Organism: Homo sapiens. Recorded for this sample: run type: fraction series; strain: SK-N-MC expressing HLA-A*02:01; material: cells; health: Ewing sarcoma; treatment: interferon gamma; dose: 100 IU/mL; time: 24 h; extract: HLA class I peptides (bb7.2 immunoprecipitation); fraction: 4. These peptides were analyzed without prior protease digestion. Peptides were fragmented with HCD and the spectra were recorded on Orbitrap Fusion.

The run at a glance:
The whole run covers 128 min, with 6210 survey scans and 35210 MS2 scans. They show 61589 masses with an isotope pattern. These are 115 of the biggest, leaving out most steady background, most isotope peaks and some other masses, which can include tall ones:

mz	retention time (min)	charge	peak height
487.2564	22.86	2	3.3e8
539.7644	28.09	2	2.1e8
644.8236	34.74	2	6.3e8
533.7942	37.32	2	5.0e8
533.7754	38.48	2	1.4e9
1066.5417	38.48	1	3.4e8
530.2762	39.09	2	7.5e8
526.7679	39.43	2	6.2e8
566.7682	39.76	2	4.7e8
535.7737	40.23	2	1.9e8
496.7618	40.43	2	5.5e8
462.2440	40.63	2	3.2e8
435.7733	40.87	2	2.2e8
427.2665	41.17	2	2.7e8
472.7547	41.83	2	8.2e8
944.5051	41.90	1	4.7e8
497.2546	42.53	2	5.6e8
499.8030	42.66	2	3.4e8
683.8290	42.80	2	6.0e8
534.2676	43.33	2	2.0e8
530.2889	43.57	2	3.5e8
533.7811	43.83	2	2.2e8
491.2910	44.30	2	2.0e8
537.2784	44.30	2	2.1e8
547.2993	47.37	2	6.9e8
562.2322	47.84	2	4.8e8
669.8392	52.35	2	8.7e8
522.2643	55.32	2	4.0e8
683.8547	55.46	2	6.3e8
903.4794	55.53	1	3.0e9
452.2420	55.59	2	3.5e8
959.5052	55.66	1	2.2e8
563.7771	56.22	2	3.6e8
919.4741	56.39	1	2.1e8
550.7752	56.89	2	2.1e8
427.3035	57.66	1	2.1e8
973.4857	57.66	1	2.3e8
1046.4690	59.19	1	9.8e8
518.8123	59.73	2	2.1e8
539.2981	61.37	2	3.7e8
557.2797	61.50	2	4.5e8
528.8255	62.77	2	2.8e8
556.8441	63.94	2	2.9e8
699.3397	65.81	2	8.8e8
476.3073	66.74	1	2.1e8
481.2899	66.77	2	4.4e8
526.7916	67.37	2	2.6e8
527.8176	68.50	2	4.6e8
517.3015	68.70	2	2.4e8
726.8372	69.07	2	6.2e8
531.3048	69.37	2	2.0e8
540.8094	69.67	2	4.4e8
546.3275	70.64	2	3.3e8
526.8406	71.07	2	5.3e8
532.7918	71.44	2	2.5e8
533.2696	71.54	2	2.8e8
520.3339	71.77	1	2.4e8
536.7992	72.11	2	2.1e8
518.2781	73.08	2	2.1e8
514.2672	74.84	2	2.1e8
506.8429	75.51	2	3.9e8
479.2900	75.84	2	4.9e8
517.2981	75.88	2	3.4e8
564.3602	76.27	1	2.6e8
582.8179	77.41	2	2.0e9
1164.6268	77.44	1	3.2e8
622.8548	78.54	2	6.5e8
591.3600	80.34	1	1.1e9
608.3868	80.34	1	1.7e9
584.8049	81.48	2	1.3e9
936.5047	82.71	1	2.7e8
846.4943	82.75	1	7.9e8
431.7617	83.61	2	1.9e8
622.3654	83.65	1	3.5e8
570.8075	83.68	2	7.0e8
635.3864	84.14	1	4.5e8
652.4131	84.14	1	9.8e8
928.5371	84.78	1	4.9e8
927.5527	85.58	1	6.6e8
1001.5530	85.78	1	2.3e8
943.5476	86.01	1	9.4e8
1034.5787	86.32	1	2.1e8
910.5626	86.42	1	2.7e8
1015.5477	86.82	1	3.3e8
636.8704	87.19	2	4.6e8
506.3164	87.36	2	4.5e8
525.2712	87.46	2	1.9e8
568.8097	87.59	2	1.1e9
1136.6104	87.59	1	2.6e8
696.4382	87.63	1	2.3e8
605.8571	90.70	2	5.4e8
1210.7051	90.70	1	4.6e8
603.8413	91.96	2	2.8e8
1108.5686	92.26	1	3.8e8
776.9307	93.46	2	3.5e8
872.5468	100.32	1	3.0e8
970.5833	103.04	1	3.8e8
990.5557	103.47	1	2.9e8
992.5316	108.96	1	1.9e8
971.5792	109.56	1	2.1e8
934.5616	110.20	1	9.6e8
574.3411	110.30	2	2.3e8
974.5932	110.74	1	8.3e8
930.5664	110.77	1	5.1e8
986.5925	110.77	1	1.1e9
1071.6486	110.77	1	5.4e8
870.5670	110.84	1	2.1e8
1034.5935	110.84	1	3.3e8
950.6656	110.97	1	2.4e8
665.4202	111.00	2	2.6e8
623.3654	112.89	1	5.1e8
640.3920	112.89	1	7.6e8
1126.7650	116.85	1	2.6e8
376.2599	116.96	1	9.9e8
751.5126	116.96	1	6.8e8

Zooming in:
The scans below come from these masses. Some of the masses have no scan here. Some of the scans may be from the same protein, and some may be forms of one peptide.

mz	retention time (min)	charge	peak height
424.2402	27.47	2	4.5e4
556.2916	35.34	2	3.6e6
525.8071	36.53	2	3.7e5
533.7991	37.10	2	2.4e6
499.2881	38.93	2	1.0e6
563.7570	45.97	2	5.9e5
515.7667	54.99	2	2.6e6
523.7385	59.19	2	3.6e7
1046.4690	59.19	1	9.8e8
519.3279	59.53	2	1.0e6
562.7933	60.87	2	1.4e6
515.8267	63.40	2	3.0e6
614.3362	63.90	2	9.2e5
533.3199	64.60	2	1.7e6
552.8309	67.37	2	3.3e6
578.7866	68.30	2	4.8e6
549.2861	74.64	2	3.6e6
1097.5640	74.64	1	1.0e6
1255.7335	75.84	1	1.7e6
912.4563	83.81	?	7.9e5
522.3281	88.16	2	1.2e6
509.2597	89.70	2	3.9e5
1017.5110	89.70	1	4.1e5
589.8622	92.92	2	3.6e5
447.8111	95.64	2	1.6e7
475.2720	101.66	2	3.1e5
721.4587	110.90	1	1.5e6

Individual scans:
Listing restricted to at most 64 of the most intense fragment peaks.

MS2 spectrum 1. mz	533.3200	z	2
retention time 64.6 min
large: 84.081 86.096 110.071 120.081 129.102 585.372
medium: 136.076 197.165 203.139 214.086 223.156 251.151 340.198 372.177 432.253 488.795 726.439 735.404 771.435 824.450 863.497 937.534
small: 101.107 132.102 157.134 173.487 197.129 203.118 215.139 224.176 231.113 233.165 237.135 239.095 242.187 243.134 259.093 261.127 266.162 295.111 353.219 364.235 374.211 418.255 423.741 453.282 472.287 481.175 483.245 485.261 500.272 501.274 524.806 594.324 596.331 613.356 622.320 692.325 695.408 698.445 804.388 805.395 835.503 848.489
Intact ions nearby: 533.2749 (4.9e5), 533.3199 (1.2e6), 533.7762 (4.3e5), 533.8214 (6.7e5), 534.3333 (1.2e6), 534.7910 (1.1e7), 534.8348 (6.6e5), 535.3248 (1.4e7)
ID: KLEEILHLA
Confidence: 0.99
Source protein: Calcium-dependent secretion activator 2 (CADPS2, Q86UW7)
Fragment annotation:
mz,ion
203.139,y2
340.198,y3
453.282,y4
695.408,y6
824.450,y7
937.534,y8
242.187,b2
500.272,b4
613.356,b5
726.439,b6
863.497,b7
432.253,b7^2
488.795,b8^2
224.176,b2-18
353.219,b3-18
483.245,b4-17
596.331,b5-17
423.741,b7-17^2
101.107,a1
698.445,a6
835.503,a7
524.806,parent-17^2
215.139,internal LE-28
223.156,internal LH-28
243.134,internal LE
251.151,internal LH
259.093,internal EE
364.235,internal ILH
372.177,internal LEE
485.261,internal LEEI
84.081,imm K-17
86.096,imm L/I
110.071,imm H

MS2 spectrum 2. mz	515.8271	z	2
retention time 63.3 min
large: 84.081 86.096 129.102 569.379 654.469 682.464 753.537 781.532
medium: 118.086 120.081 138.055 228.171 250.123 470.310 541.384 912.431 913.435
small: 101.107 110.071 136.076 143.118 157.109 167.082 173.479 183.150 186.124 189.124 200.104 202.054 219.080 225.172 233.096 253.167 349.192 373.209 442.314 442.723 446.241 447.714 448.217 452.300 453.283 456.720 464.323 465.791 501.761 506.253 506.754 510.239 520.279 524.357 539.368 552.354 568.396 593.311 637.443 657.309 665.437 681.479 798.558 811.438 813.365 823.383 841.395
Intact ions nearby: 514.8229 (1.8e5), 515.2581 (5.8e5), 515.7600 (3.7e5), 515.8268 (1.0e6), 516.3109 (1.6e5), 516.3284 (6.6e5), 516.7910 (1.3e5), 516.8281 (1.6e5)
ID: RLLSVIVKC
Confidence: 0.90
Source protein: Phosphatidylinositol 4-kinase beta (PI4KB, Q9UBF8)
Fragment annotation:
mz,ion
250.123,y2
349.192,y3
470.310,b4
569.379,b5
682.464,b6
781.532,b7
233.096,y2-17
253.167,b2-17
452.300,b4-18
453.283,b4-17
552.354,b5-17
665.437,b6-17
442.314,a4
541.384,a5
654.469,a6
753.537,a7
84.081,imm K-17
86.096,imm L/I
101.107,imm K
Probable second peptide in the scan: KSFM[Oxidation]FPSAV (2+, m/z 515.26): y1 118.086, y2 189.124, y4 373.209, b4 510.239, y5 520.279, b5 657.309, b7 841.395, b8 912.431

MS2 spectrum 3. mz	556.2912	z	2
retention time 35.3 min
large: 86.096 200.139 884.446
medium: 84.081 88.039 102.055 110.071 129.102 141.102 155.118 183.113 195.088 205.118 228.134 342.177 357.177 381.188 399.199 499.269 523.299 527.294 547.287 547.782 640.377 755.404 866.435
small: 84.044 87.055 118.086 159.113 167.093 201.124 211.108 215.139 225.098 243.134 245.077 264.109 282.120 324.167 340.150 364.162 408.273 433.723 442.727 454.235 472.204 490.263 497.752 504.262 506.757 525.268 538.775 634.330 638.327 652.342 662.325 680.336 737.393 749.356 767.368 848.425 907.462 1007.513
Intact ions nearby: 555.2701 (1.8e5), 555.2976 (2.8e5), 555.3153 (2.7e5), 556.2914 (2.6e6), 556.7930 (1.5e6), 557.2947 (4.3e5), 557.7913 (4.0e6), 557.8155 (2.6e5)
ID: NLEDLKGHSV
Confidence: 0.99
Source protein: DNA replication licensing factor MCM2 (MCM2, P49736)
Fragment annotation:
mz,ion
118.086,y1
205.118,y2
342.177,y3
399.199,y4
527.294,y5
640.377,y6
755.404,y7
884.446,y8
442.727,y8^2
499.269,y9^2
228.134,b2
357.177,b3
472.204,b4
907.462,b8
454.235,b8^2
497.752,b9^2
324.167,y3-18
381.188,y4-18
737.393,y7-18
866.435,y8-18
433.723,y8-18^2
490.263,y9-18^2
211.108,b2-17
340.150,b3-17
87.055,a1
200.139,a2
547.287,parent-18^2
547.782,parent-17^2
167.093,internal GH-28
195.088,internal GH
215.139,internal LE-28
225.098,internal HS
243.134,internal LE
245.077,internal ED
264.109,internal GHS-18
282.120,internal GHS
84.044,imm E-18
84.081,imm K-17
86.096,imm L/I
88.039,imm D
102.055,imm E
110.071,imm H

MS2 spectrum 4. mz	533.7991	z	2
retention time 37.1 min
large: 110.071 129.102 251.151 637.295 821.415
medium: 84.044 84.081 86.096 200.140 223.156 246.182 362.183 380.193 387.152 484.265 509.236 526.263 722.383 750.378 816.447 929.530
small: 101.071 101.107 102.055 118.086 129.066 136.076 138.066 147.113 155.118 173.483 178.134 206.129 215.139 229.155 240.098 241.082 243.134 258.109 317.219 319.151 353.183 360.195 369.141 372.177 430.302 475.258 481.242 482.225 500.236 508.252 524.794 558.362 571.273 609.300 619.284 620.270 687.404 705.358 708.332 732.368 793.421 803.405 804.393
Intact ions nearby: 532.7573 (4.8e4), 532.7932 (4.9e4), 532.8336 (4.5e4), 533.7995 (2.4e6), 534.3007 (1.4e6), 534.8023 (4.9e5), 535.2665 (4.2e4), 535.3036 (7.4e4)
ID: HLEEQIAKV
Confidence: 0.99
Source protein: Kinetochore protein NDC80 homolog (NDC80, O14777)
Fragment annotation:
mz,ion
118.086,y1
246.182,y2
317.219,y3
430.302,y4
558.362,y5
687.404,y6
816.447,y7
929.530,y8
251.151,b2
380.193,b3
509.236,b4
637.295,b5
319.151,b5^2
750.378,b6
821.415,b7
475.258,b8^2
229.155,y2-17
362.183,b3-18
619.284,b5-18
620.270,b5-17
732.368,b6-18
803.405,b7-18
804.393,b7-17
223.156,a2
481.242,a4
609.300,a5
722.383,a6
793.421,a7
524.794,parent-18^2
200.140,internal AK
215.139,internal LE-28
240.098,internal EQ-18
243.134,internal LE
258.109,internal EQ
369.141,internal EEQ-18
372.177,internal LEE
387.152,internal EEQ
500.236,internal LEEQ
84.044,imm E-18
84.081,imm K-17
86.096,imm L/I
101.071,imm Q
101.107,imm K
102.055,imm E
110.071,imm H

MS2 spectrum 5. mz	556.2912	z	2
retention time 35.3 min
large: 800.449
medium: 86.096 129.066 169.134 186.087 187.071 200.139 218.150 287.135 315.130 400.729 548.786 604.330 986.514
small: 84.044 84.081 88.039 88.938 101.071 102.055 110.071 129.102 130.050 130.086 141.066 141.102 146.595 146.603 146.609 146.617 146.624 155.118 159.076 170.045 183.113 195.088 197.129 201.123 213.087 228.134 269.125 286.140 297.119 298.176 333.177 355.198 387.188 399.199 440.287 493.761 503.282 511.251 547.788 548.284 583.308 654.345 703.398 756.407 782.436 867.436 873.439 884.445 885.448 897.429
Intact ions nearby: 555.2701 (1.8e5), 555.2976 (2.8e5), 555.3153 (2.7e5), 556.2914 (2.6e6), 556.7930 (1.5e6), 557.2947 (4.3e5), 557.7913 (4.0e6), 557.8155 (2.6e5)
The same precursor as scan 3 and at about the same time. The peaks in common include that scan's b2, y4 and y8.
ID: NLEDLKGHSV
Confidence: 0.60
Competing matches: other (prob. 0.40)
Source protein: DNA replication licensing factor MCM2 (MCM2, P49736), if the peptide is right
Fragment annotation:
mz,ion
399.199,y4
884.445,y8
228.134,b2
867.436,y8-17
200.139,a2
547.788,parent-17^2
84.044,imm E-18
84.081,imm K-17
86.096,imm L/I
88.039,imm D
102.055,imm E
110.071,imm H

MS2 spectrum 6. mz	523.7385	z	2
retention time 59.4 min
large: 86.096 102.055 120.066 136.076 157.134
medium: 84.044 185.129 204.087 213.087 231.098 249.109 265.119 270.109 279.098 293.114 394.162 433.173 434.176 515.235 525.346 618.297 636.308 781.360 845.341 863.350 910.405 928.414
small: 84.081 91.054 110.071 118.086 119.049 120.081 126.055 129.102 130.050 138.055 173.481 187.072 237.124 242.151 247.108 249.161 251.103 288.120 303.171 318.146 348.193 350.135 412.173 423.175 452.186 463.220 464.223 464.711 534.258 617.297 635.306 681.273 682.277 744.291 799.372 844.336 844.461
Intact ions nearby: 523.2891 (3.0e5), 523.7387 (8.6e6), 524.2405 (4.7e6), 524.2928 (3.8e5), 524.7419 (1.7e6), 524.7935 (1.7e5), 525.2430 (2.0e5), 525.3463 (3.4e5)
ID: ALYDATYET
Confidence: 0.99
Source protein: Cofilin-1 (CFL1, P23528) (or a close relative)
Fragment annotation:
mz,ion
120.066,y1
249.109,y2
412.173,y3
185.129,b2
348.193,b3
463.220,b4
534.258,b5
635.306,b6
102.055,y1-18
231.098,y2-18
394.162,y3-18
681.273,y6-18
844.336,y7-18
617.297,b6-18
157.134,a2
187.072,internal DA
237.124,internal TY-28
247.108,internal TY-18
251.103,internal YD-28
265.119,internal TY
270.109,internal DAT-18
279.098,internal YD
288.120,internal DAT
293.114,internal YE
350.135,internal YDA
84.044,imm E-18
86.096,imm L/I
136.076,imm Y

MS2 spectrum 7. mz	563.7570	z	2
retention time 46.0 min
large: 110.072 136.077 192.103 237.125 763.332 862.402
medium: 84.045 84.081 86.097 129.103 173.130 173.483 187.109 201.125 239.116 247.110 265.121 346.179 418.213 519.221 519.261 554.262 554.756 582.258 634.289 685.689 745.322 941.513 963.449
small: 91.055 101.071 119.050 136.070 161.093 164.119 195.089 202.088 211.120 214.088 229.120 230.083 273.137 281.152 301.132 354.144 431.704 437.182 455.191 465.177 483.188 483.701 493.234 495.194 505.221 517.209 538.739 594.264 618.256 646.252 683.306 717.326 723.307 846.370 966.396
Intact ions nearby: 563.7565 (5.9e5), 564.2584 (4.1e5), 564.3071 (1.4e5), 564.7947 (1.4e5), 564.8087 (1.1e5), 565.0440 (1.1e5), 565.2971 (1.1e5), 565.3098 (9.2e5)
ID: YTVEDTHYV
Confidence: 0.99
Source protein: Protein flightless-1 homolog (FLII, Q13045)
Fragment annotation:
mz,ion
281.152,y2
418.213,y3
519.261,y4
634.289,y5
763.332,y6
862.402,y7
431.704,y7^2
963.449,y8
265.121,b2
493.234,b4
846.370,b7
505.221,b8^2
745.322,y6-18
247.110,b2-18
346.179,b3-18
237.125,a2
554.756,parent-18^2
173.130,internal TV-28
201.125,internal TV
211.120,internal TH-28
229.120,internal VE
239.116,internal TH
273.137,internal HY-28
301.132,internal HY
354.144,internal DTH
483.188,internal EDTH
517.209,internal DTHY
84.045,imm E-18
110.072,imm H
136.077,imm Y

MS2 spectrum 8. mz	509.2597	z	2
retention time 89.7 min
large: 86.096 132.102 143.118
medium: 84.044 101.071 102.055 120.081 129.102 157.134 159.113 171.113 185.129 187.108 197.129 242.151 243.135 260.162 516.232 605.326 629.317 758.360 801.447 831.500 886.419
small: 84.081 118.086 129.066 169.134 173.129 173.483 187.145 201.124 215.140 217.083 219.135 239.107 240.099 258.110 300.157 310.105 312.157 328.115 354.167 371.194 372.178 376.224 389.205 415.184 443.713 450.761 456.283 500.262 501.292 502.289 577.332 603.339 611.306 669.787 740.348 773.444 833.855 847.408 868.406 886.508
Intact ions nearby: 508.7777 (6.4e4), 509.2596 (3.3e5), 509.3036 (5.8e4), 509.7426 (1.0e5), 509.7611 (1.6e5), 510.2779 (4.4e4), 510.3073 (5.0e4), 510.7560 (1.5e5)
ID: GLEDTLEQL
Confidence: 0.99
Source protein: Kinetochore protein NDC80 homolog (NDC80, O14777)
Fragment annotation:
mz,ion
132.102,y1
260.162,y2
389.205,y3
502.289,y4
603.339,y5
847.408,y7
171.113,b2
300.157,b3
415.184,b4
516.232,b5
629.317,b6
758.360,b7
886.419,b8
242.151,y2-18
243.135,y2-17
371.194,y3-18
372.178,y3-17
611.306,b6-18
740.348,b7-18
868.406,b8-18
143.118,a2
187.145,internal TL-28
197.129,internal TL-18
215.140,internal TL
217.083,internal DT
240.099,internal EQ-18
258.110,internal EQ
84.044,imm E-18
86.096,imm L/I
101.071,imm Q
102.055,imm E

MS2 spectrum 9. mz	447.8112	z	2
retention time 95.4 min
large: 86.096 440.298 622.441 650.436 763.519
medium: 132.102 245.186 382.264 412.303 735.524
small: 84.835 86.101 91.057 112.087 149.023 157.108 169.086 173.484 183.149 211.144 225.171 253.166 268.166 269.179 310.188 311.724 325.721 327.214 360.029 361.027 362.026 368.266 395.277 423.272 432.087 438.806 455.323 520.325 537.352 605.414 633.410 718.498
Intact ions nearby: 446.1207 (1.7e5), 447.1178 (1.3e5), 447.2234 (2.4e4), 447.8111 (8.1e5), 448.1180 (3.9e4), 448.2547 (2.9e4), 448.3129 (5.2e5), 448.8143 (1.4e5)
ID: RLGLPLLL
Confidence: 0.80
Competing matches: other (prob. 0.20)
Source protein: tRNA-splicing endonuclease subunit Sen34 (TSEN34, Q9BSV6), if the peptide is right
Fragment annotation:
mz,ion
132.102,y1
245.186,y2
455.323,y4
327.214,b3
440.298,b4
537.352,b5
269.179,b5^2
650.436,b6
325.721,b6^2
763.519,b7
382.264,b7^2
253.166,b2-17
310.188,b3-17
423.272,b4-17
520.325,b5-17
633.410,b6-17
412.303,a4
622.441,a6
735.524,a7
438.806,parent-18^2
183.149,internal LP-28
211.144,internal LP
268.166,internal GLP
86.096,imm L/I
112.087,imm R-17

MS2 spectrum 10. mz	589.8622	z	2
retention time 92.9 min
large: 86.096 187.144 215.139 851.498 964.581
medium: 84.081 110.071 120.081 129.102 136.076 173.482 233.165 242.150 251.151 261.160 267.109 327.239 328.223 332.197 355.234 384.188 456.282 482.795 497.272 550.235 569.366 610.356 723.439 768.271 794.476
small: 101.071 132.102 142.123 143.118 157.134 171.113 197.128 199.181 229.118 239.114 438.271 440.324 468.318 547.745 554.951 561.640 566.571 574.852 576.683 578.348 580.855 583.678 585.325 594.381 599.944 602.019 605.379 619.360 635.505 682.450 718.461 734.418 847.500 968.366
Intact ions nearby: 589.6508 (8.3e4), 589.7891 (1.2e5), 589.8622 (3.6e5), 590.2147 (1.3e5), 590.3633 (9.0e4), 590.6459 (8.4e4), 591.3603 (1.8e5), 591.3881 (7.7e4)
ID: TLLGAIIIHEV
Confidence: 0.99
Source protein: Multiple PDZ domain protein (MPDZ, O75970)
Fragment annotation:
mz,ion
384.188,y3
497.272,y4
610.356,y5
723.439,y6
794.476,y7
851.498,y8
964.581,y9
482.795,y9^2
215.139,b2
328.223,b3
456.282,b5
569.366,b6
682.450,b7
229.118,y2-18
197.128,b2-18
438.271,b5-18
187.144,a2
580.855,parent-18^2
143.118,internal LG-28
171.113,internal LG
239.114,internal HE-28
242.150,internal LGA
251.151,internal IH
267.109,internal HE
355.234,internal LLGA
86.096,imm L/I
110.071,imm H

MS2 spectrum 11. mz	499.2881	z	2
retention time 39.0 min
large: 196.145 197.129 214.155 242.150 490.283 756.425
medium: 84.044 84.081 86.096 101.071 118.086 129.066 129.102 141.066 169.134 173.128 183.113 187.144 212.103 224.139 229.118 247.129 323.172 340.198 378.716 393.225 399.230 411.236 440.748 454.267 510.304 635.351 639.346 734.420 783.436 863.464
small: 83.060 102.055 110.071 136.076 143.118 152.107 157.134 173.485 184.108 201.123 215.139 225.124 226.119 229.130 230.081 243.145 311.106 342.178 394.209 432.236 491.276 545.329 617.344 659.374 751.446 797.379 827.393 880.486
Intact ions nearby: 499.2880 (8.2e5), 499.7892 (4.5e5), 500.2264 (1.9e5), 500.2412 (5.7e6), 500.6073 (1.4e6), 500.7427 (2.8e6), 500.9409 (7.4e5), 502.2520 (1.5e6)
ID: QLPNKAVEV
Confidence: 0.99
Source protein: Dynamin-like GTPase OPA1, mitochondrial (OPA1, O60313)
Fragment annotation:
mz,ion
118.086,y1
247.129,y2
545.329,y5
659.374,y6
756.425,y7
378.716,y7^2
242.150,b2
751.446,b7
880.486,b8
440.748,b8^2
229.118,y2-18
224.139,b2-18
225.124,b2-17
635.351,b6-17
734.420,b7-17
863.464,b8-17
432.236,b8-17^2
101.071,a1
214.155,a2
490.283,parent-18^2
184.108,internal PN-28
212.103,internal PN
243.145,internal NK
340.198,internal PNK
411.236,internal PNKA
510.304,internal PNKAV
639.346,internal PNKAVE
84.044,imm E-18
84.081,imm K-17
86.096,imm L/I
102.055,imm E

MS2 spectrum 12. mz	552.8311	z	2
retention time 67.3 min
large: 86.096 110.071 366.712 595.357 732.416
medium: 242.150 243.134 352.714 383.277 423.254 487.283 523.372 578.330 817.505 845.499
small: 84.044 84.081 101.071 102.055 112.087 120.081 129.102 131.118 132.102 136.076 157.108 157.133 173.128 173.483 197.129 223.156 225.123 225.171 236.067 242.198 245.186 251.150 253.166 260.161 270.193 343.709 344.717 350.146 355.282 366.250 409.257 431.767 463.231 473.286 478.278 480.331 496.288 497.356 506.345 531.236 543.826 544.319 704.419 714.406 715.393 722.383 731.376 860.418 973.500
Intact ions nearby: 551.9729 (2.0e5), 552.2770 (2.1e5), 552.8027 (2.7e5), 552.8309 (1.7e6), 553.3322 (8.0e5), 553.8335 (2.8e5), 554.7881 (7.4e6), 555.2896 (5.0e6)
ID: LRIPDHLQL
Confidence: 0.80
Competing matches: RLLPDHLQL (prob. 0.10)
More than one peptide fits the precursor and some of the fragments.
Fragment annotation under the best match:
mz,ion
132.102,y1
260.161,y2
722.383,y6
496.288,y8^2
270.193,b2
383.277,b3
480.331,b4
595.357,b5
732.416,b6
366.712,b6^2
845.499,b7
423.254,b7^2
487.283,b8^2
242.150,y2-18
243.134,y2-17
253.166,b2-17
366.250,b3-17
578.330,b5-17
714.406,b6-18
715.393,b6-17
478.278,b8-18^2
242.198,a2
355.282,a3
704.419,a6
817.505,a7
543.826,parent-18^2
544.319,parent-17^2
223.156,internal HL-28
251.150,internal HL
350.146,internal PDH
463.231,internal IPDH
84.044,imm Q-17
86.096,imm L/I
101.071,imm Q
110.071,imm H
112.087,imm R-17

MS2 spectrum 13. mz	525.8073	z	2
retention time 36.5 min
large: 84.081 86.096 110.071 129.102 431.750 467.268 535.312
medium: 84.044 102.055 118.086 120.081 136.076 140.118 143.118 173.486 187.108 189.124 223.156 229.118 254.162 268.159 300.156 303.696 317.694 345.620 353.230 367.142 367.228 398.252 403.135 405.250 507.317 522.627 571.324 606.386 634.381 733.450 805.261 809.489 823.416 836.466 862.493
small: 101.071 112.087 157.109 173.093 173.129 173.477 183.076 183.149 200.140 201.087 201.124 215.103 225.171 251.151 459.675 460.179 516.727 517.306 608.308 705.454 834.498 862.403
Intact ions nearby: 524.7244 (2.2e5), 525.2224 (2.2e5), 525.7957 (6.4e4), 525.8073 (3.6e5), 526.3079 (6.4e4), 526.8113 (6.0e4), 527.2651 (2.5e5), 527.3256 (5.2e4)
ID: RIQHVVEAV
Confidence: 0.99
Source protein: Golgin subfamily B member 1 (GOLGB1, Q14789)
Fragment annotation:
mz,ion
118.086,y1
189.124,y2
398.252,b3
535.312,b4
268.159,b4^2
634.381,b5
317.694,b5^2
733.450,b6
367.228,b6^2
862.493,b7
431.750,b7^2
467.268,b8^2
300.156,y3-18
517.306,b4-18
507.317,a4
606.386,a5
705.454,a6
834.498,a7
173.093,internal EA-28
183.076,internal EA-18
201.087,internal EA
201.124,internal VE-28
229.118,internal VE
84.044,imm E-18
86.096,imm L/I
101.071,imm Q
102.055,imm E
110.071,imm H
112.087,imm R-17

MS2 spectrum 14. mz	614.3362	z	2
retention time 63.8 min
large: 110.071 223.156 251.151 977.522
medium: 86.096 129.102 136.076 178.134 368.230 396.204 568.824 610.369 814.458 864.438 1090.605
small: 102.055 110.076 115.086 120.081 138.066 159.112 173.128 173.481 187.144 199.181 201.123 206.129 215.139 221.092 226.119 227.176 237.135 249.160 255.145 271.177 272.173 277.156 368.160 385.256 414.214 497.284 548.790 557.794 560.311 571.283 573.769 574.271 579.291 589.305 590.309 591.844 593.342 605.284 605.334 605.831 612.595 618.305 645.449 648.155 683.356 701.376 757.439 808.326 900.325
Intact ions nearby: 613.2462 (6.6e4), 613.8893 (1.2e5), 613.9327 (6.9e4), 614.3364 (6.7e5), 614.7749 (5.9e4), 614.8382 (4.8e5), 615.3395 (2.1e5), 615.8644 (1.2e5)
ID: HLYGFPQPRL
Confidence: 0.99
Source protein: AMMECR1-like protein (AMMECR1L, Q6DCA0)
Fragment annotation:
mz,ion
385.256,y3
610.369,y5
757.439,y6
814.458,y7
977.522,y8
1090.605,y9
251.151,b2
414.214,b3
618.305,b5
548.790,b9^2
271.177,y2-17
368.230,y3-17
593.342,y5-17
396.204,b3-18
223.156,a2
590.309,a5
605.334,parent-18^2
221.092,internal YG
226.119,internal PQ
249.160,internal LY-28
277.156,internal LY
368.160,internal YGF
86.096,imm L/I
110.071,imm H
120.081,imm F
136.076,imm Y
605.831,parent-18^2 iso1

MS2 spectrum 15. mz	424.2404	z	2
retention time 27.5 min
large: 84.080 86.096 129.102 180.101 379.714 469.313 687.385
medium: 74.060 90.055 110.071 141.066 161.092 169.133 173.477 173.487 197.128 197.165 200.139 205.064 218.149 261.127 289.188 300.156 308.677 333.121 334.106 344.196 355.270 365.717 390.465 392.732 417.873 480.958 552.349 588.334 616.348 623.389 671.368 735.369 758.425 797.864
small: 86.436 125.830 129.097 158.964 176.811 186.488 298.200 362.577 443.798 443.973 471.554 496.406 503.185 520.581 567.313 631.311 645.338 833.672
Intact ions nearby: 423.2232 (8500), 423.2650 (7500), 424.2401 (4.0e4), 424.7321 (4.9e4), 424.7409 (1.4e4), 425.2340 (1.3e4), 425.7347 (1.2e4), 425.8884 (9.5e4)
ID: KAVLGM[Oxidation]AAA
Confidence: 0.80
Competing matches: other (prob. 0.20)
Source protein: Glycerate kinase (GLYCTK, Q8IVS8), if the peptide is right
Fragment annotation:
mz,ion
90.055,y1
161.092,y2
200.139,b2
469.313,b5
616.348,b6
308.677,b6^2
687.385,b7
344.196,b7^2
758.425,b8
379.714,b8^2
552.349,b6-64
623.389,b7-64
84.080,imm K-17
86.096,imm L/I

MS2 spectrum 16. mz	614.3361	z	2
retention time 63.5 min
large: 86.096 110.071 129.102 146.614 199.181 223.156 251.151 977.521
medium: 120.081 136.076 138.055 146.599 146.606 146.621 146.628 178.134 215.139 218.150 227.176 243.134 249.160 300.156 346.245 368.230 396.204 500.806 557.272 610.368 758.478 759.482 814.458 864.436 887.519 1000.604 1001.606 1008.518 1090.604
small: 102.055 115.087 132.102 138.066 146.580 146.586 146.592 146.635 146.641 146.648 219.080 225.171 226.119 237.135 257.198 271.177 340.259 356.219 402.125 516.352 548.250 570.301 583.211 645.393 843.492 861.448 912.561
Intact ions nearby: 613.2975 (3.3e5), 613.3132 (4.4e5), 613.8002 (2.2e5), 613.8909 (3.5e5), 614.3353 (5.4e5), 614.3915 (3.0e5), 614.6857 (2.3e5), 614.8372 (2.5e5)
Same precursor as scan 14 and at about the same time. The peaks in common include scan 14's b2, y5, y7, y8 and y9.
ID: HLYGFPQPRL
Confidence: 0.99
Source protein: AMMECR1-like protein (AMMECR1L, Q6DCA0)
Fragment annotation:
mz,ion
132.102,y1
610.368,y5
814.458,y7
977.521,y8
1090.604,y9
251.151,b2
271.177,y2-17
368.230,y3-17
396.204,b3-18
223.156,a2
226.119,internal PQ
86.096,imm L/I
110.071,imm H
120.081,imm F
136.076,imm Y

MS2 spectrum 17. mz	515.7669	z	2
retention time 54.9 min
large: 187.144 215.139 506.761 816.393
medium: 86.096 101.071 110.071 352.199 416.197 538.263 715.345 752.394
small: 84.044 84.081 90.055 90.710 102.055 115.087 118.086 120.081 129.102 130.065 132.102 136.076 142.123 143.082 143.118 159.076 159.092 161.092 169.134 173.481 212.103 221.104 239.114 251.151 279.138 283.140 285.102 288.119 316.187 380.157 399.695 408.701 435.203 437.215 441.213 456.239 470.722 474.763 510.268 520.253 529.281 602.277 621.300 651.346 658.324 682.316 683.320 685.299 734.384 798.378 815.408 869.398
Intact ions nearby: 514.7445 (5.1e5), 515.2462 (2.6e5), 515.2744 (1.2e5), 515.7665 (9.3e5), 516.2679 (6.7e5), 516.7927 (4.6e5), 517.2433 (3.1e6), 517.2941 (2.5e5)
ID: TLTGELHM[Oxidation]I
Confidence: 0.99
Source protein: Multiple PDZ domain protein (MPDZ, O75970)
Fragment annotation:
mz,ion
132.102,y1
279.138,y2
416.197,y3
529.281,y4
658.324,y5
715.345,y6
816.393,y7
408.701,y7^2
215.139,b2
316.187,b3
752.394,b7
352.199,y3-64
651.346,y6-64
798.378,y7-18
399.695,y7-18^2
456.239,y8-18^2
734.384,b7-18
441.213,b8-18^2
187.144,a2
506.761,parent-18^2
159.076,internal TG
251.151,internal LH
285.102,internal HM[Oxidation]
288.119,internal TGE
437.215,internal GELH
84.044,imm E-18
86.096,imm L/I
102.055,imm E
110.071,imm H

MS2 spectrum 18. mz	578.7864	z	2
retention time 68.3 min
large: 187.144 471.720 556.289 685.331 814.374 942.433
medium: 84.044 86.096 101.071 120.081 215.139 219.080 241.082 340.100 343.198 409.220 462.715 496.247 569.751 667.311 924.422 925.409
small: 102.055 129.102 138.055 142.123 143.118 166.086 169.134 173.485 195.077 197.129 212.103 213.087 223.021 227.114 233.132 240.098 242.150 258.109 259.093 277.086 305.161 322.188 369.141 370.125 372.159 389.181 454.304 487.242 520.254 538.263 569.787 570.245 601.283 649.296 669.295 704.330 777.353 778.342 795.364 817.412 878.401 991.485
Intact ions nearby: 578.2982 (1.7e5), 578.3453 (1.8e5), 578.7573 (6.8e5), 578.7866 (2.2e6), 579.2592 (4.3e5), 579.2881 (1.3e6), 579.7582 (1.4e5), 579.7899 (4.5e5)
ID: TLQEEFSRF
Confidence: 0.99
Source protein: Dynamin-like GTPase OPA1, mitochondrial (OPA1, O60313)
Fragment annotation:
mz,ion
166.086,y1
322.188,y2
409.220,y3
556.289,y4
685.331,y5
814.374,y6
942.433,y7
471.720,y7^2
215.139,b2
343.198,b3
601.283,b5
991.485,b8
496.247,b8^2
305.161,y2-17
924.422,y7-18
925.409,y7-17
462.715,y7-18^2
197.129,b2-18
487.242,b8-18^2
187.144,a2
240.098,internal QE-18
241.082,internal EE-18
242.150,internal LQ
258.109,internal QE
259.093,internal EE
520.254,internal EFSR
84.044,imm E-18
86.096,imm L/I
101.071,imm Q
102.055,imm E
120.081,imm F

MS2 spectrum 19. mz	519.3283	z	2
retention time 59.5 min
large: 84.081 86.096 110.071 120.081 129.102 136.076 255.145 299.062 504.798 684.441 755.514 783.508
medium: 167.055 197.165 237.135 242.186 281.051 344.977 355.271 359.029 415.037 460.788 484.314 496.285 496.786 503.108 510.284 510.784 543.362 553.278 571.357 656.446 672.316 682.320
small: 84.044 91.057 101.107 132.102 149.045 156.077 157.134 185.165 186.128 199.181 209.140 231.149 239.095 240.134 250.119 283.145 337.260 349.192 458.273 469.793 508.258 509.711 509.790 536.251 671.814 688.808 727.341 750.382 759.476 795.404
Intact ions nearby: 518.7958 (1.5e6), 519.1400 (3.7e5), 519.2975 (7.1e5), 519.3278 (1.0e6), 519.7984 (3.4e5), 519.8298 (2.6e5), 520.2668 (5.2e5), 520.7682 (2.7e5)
ID: RITSLIVHV
Confidence: 0.99
Source protein: Zinc finger protein 260 (ZNF260, Q3ZCT1)
Fragment annotation:
mz,ion
255.145,y2
458.273,b4
571.357,b5
684.441,b6
783.508,b7
460.788,b8^2
237.135,y2-18
543.362,a5
656.446,a6
755.514,a7
86.096,imm L/I
110.071,imm H

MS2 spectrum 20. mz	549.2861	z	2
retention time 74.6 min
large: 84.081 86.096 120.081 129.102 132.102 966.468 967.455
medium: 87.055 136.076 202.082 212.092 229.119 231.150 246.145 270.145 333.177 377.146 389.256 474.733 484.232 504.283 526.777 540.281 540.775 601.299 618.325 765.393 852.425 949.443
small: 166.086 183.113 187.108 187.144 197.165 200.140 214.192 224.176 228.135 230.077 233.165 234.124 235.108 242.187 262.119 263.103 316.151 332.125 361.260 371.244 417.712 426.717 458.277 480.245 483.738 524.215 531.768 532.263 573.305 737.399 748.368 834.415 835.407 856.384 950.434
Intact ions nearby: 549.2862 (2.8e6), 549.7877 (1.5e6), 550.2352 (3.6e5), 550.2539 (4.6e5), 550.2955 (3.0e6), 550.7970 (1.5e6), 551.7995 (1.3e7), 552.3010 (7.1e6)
ID: KIFDNFSNL
Confidence: 0.99
Source protein: Zinc finger protein 195 (ZNF195, O14628)
Fragment annotation:
mz,ion
132.102,y1
246.145,y2
333.177,y3
480.245,y4
856.384,y7
242.187,b2
389.256,b3
504.283,b4
618.325,b5
765.393,b6
852.425,b7
426.717,b7^2
966.468,b8
483.738,b8^2
228.135,y2-18
229.119,y2-17
316.151,y3-17
224.176,b2-18
371.244,b3-18
601.299,b5-17
748.368,b6-17
834.415,b7-18
835.407,b7-17
417.712,b7-18^2
949.443,b8-17
474.733,b8-18^2
214.192,a2
361.260,a3
737.399,a6
540.281,parent-18^2
540.775,parent-17^2
202.082,internal SN
230.077,internal DN
234.124,internal NF-28
235.108,internal FS
262.119,internal NF
263.103,internal FD
377.146,internal FDN
524.215,internal FDNF
84.081,imm K-17
86.096,imm L/I
87.055,imm N
120.081,imm F

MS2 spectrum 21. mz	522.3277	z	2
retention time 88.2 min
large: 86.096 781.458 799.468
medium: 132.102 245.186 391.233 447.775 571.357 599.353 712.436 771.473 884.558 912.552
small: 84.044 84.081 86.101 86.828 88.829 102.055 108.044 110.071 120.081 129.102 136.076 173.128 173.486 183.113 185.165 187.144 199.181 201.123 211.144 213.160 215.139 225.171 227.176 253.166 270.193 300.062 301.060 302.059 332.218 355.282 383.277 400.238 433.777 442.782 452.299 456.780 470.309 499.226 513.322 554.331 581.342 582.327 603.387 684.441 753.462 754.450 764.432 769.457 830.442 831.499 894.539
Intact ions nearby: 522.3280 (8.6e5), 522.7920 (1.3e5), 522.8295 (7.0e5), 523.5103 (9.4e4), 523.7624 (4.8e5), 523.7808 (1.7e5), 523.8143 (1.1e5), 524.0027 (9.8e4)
ID: RLISELSLL
Confidence: 0.99
Source protein: Phosphatidylinositol 4-kinase beta (PI4KB, Q9UBF8)
Fragment annotation:
mz,ion
132.102,y1
245.186,y2
332.218,y3
270.193,b2
383.277,b3
470.309,b4
599.353,b5
712.436,b6
799.468,b7
400.238,b7^2
912.552,b8
456.780,b8^2
227.176,y2-18
253.166,b2-17
452.299,b4-18
581.342,b5-18
582.327,b5-17
781.458,b7-18
391.233,b7-18^2
894.539,b8-18
447.775,b8-18^2
355.282,a3
571.357,a5
684.441,a6
771.473,a7
884.558,a8
513.322,parent-18^2
173.128,internal IS-28
183.113,internal IS-18
201.123,internal IS
84.044,imm E-18
86.096,imm L/I
102.055,imm E

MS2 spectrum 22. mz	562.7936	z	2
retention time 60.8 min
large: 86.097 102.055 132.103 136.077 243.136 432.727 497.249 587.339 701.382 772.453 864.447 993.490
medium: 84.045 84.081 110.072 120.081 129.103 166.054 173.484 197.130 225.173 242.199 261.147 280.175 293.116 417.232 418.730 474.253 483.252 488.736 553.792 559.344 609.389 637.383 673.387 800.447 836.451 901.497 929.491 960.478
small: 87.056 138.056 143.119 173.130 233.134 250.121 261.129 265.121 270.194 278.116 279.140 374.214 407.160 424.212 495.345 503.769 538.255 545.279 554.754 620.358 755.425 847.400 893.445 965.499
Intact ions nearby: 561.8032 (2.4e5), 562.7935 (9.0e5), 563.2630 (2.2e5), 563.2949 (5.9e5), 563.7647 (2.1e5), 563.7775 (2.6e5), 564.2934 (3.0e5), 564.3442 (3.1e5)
ID: RIM[Oxidation]GINYEI
Confidence: 0.99
Source protein: Multiple PDZ domain protein (MPDZ, O75970)
Fragment annotation:
mz,ion
132.103,y1
261.147,y2
424.212,y3
538.255,y4
270.194,b2
417.232,b3
474.253,b4
587.339,b5
701.382,b6
864.447,b7
432.727,b7^2
993.490,b8
497.249,b8^2
243.136,y2-18
637.383,b6-64
800.447,b7-64
929.491,b8-64
488.736,b8-17^2
242.199,a2
559.344,a5
673.387,a6
836.451,a7
965.499,a8
553.792,parent-18^2
233.134,internal IM[Oxidation]-28
250.121,internal NY-28
261.129,internal IM[Oxidation]
265.121,internal YE-28
278.116,internal NY
293.116,internal YE
407.160,internal NYE
84.045,imm E-18
86.097,imm L/I
87.056,imm N
102.055,imm E
136.077,imm Y

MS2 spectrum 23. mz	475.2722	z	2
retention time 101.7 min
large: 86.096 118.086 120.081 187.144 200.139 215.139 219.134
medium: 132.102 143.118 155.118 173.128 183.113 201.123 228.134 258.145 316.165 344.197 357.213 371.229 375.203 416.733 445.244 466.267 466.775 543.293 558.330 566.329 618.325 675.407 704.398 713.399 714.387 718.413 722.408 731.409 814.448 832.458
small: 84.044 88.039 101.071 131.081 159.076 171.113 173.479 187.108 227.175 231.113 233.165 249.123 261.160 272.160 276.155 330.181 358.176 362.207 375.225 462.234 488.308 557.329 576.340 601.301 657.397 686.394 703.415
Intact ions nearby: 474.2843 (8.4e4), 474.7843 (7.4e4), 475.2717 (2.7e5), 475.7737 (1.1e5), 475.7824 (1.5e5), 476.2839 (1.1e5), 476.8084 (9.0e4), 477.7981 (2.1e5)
ID: NLFSVGLTV
Confidence: 0.99
Source protein: Zinc finger protein 195 (ZNF195, O14628)
Fragment annotation:
mz,ion
118.086,y1
219.134,y2
488.308,y5
722.408,y7
228.134,b2
375.203,b3
462.234,b4
618.325,b6
731.409,b7
832.458,b8
201.123,y2-18
371.229,y4-18
557.329,y6-18
704.398,y7-18
358.176,b3-17
543.293,b5-18
601.301,b6-17
713.399,b7-18
714.387,b7-17
814.448,b8-18
200.139,a2
703.415,a7
466.267,parent-18^2
143.118,internal GL-28
171.113,internal GL
187.108,internal SV
233.165,internal LF-28
261.160,internal LF
272.160,internal GLT
357.213,internal SVGL
86.096,imm L/I
120.081,imm F
Probable second peptide in the scan: TLFTIVGTV (2+, m/z 475.78): b2 215.139, y3 276.155, b3 362.207, y4 375.225, b5 576.340, b6 675.407

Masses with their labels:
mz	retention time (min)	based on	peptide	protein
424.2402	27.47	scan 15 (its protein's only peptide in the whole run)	KAVLGM[Oxidation]AAA (uncertain)	GLYCTK, if the peptide is right (rests on one peptide)
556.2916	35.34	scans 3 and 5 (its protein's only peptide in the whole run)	NLEDLKGHSV	MCM2 (rests on one peptide)
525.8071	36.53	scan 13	RIQHVVEAV	GOLGB1
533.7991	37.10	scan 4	HLEEQIAKV	NDC80
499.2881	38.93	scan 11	QLPNKAVEV	OPA1
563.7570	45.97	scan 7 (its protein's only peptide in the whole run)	YTVEDTHYV	FLII (rests on one peptide)
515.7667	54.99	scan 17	TLTGELHM[Oxidation]I	MPDZ
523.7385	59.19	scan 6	ALYDATYET	CFL1 (or a close relative)
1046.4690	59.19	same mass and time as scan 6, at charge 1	ALYDATYET	CFL1 (or a close relative)
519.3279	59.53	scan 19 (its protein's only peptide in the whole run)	RITSLIVHV	ZNF260 (rests on one peptide)
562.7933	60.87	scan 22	RIM[Oxidation]GINYEI	MPDZ
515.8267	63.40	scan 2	RLLSVIVKC	PI4KB
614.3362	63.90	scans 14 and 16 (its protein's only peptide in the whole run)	HLYGFPQPRL	AMMECR1L (rests on one peptide)
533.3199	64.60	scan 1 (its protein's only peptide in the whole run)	KLEEILHLA	CADPS2 (rests on one peptide)
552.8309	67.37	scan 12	LRIPDHLQL (uncertain)	-
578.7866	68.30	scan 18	TLQEEFSRF	OPA1
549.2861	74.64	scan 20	KIFDNFSNL	ZNF195
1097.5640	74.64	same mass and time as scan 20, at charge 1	KIFDNFSNL	ZNF195
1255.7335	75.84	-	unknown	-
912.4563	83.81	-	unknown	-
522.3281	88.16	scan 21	RLISELSLL	PI4KB
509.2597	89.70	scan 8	GLEDTLEQL	NDC80
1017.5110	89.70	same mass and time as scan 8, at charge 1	GLEDTLEQL	NDC80
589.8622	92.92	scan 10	TLLGAIIIHEV	MPDZ
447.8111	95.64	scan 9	RLGLPLLL (uncertain)	TSEN34, if the peptide is right
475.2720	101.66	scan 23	NLFSVGLTV	ZNF195
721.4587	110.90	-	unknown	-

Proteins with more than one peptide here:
- Scans 2 and 21: 2 peptides of Phosphatidylinositol 4-kinase beta (PI4KB, Q9UBF8). These scans cover residues 351-359 and 557-565 of its 816 residues.
- Scans 4 and 8: 2 peptides of Kinetochore protein NDC80 homolog (NDC80, O14777). These scans cover residues 481-489 and 599-607 of its 642 residues.
- Scans 10, 17 and 22: 3 peptides of Multiple PDZ domain protein (MPDZ, O75970). These scans cover residues 543-551, 1343-1351 and 1649-1659 of its 2070 residues.
- Scans 11 and 18: 2 peptides of Dynamin-like GTPase OPA1, mitochondrial (OPA1, O60313). These scans cover residues 664-672 and 676-684 of its 960 residues.
- Scans 20 and 23: 2 peptides of Zinc finger protein 195 (ZNF195, O14628). These scans cover residues 39-47 and 223-231 of its 629 residues.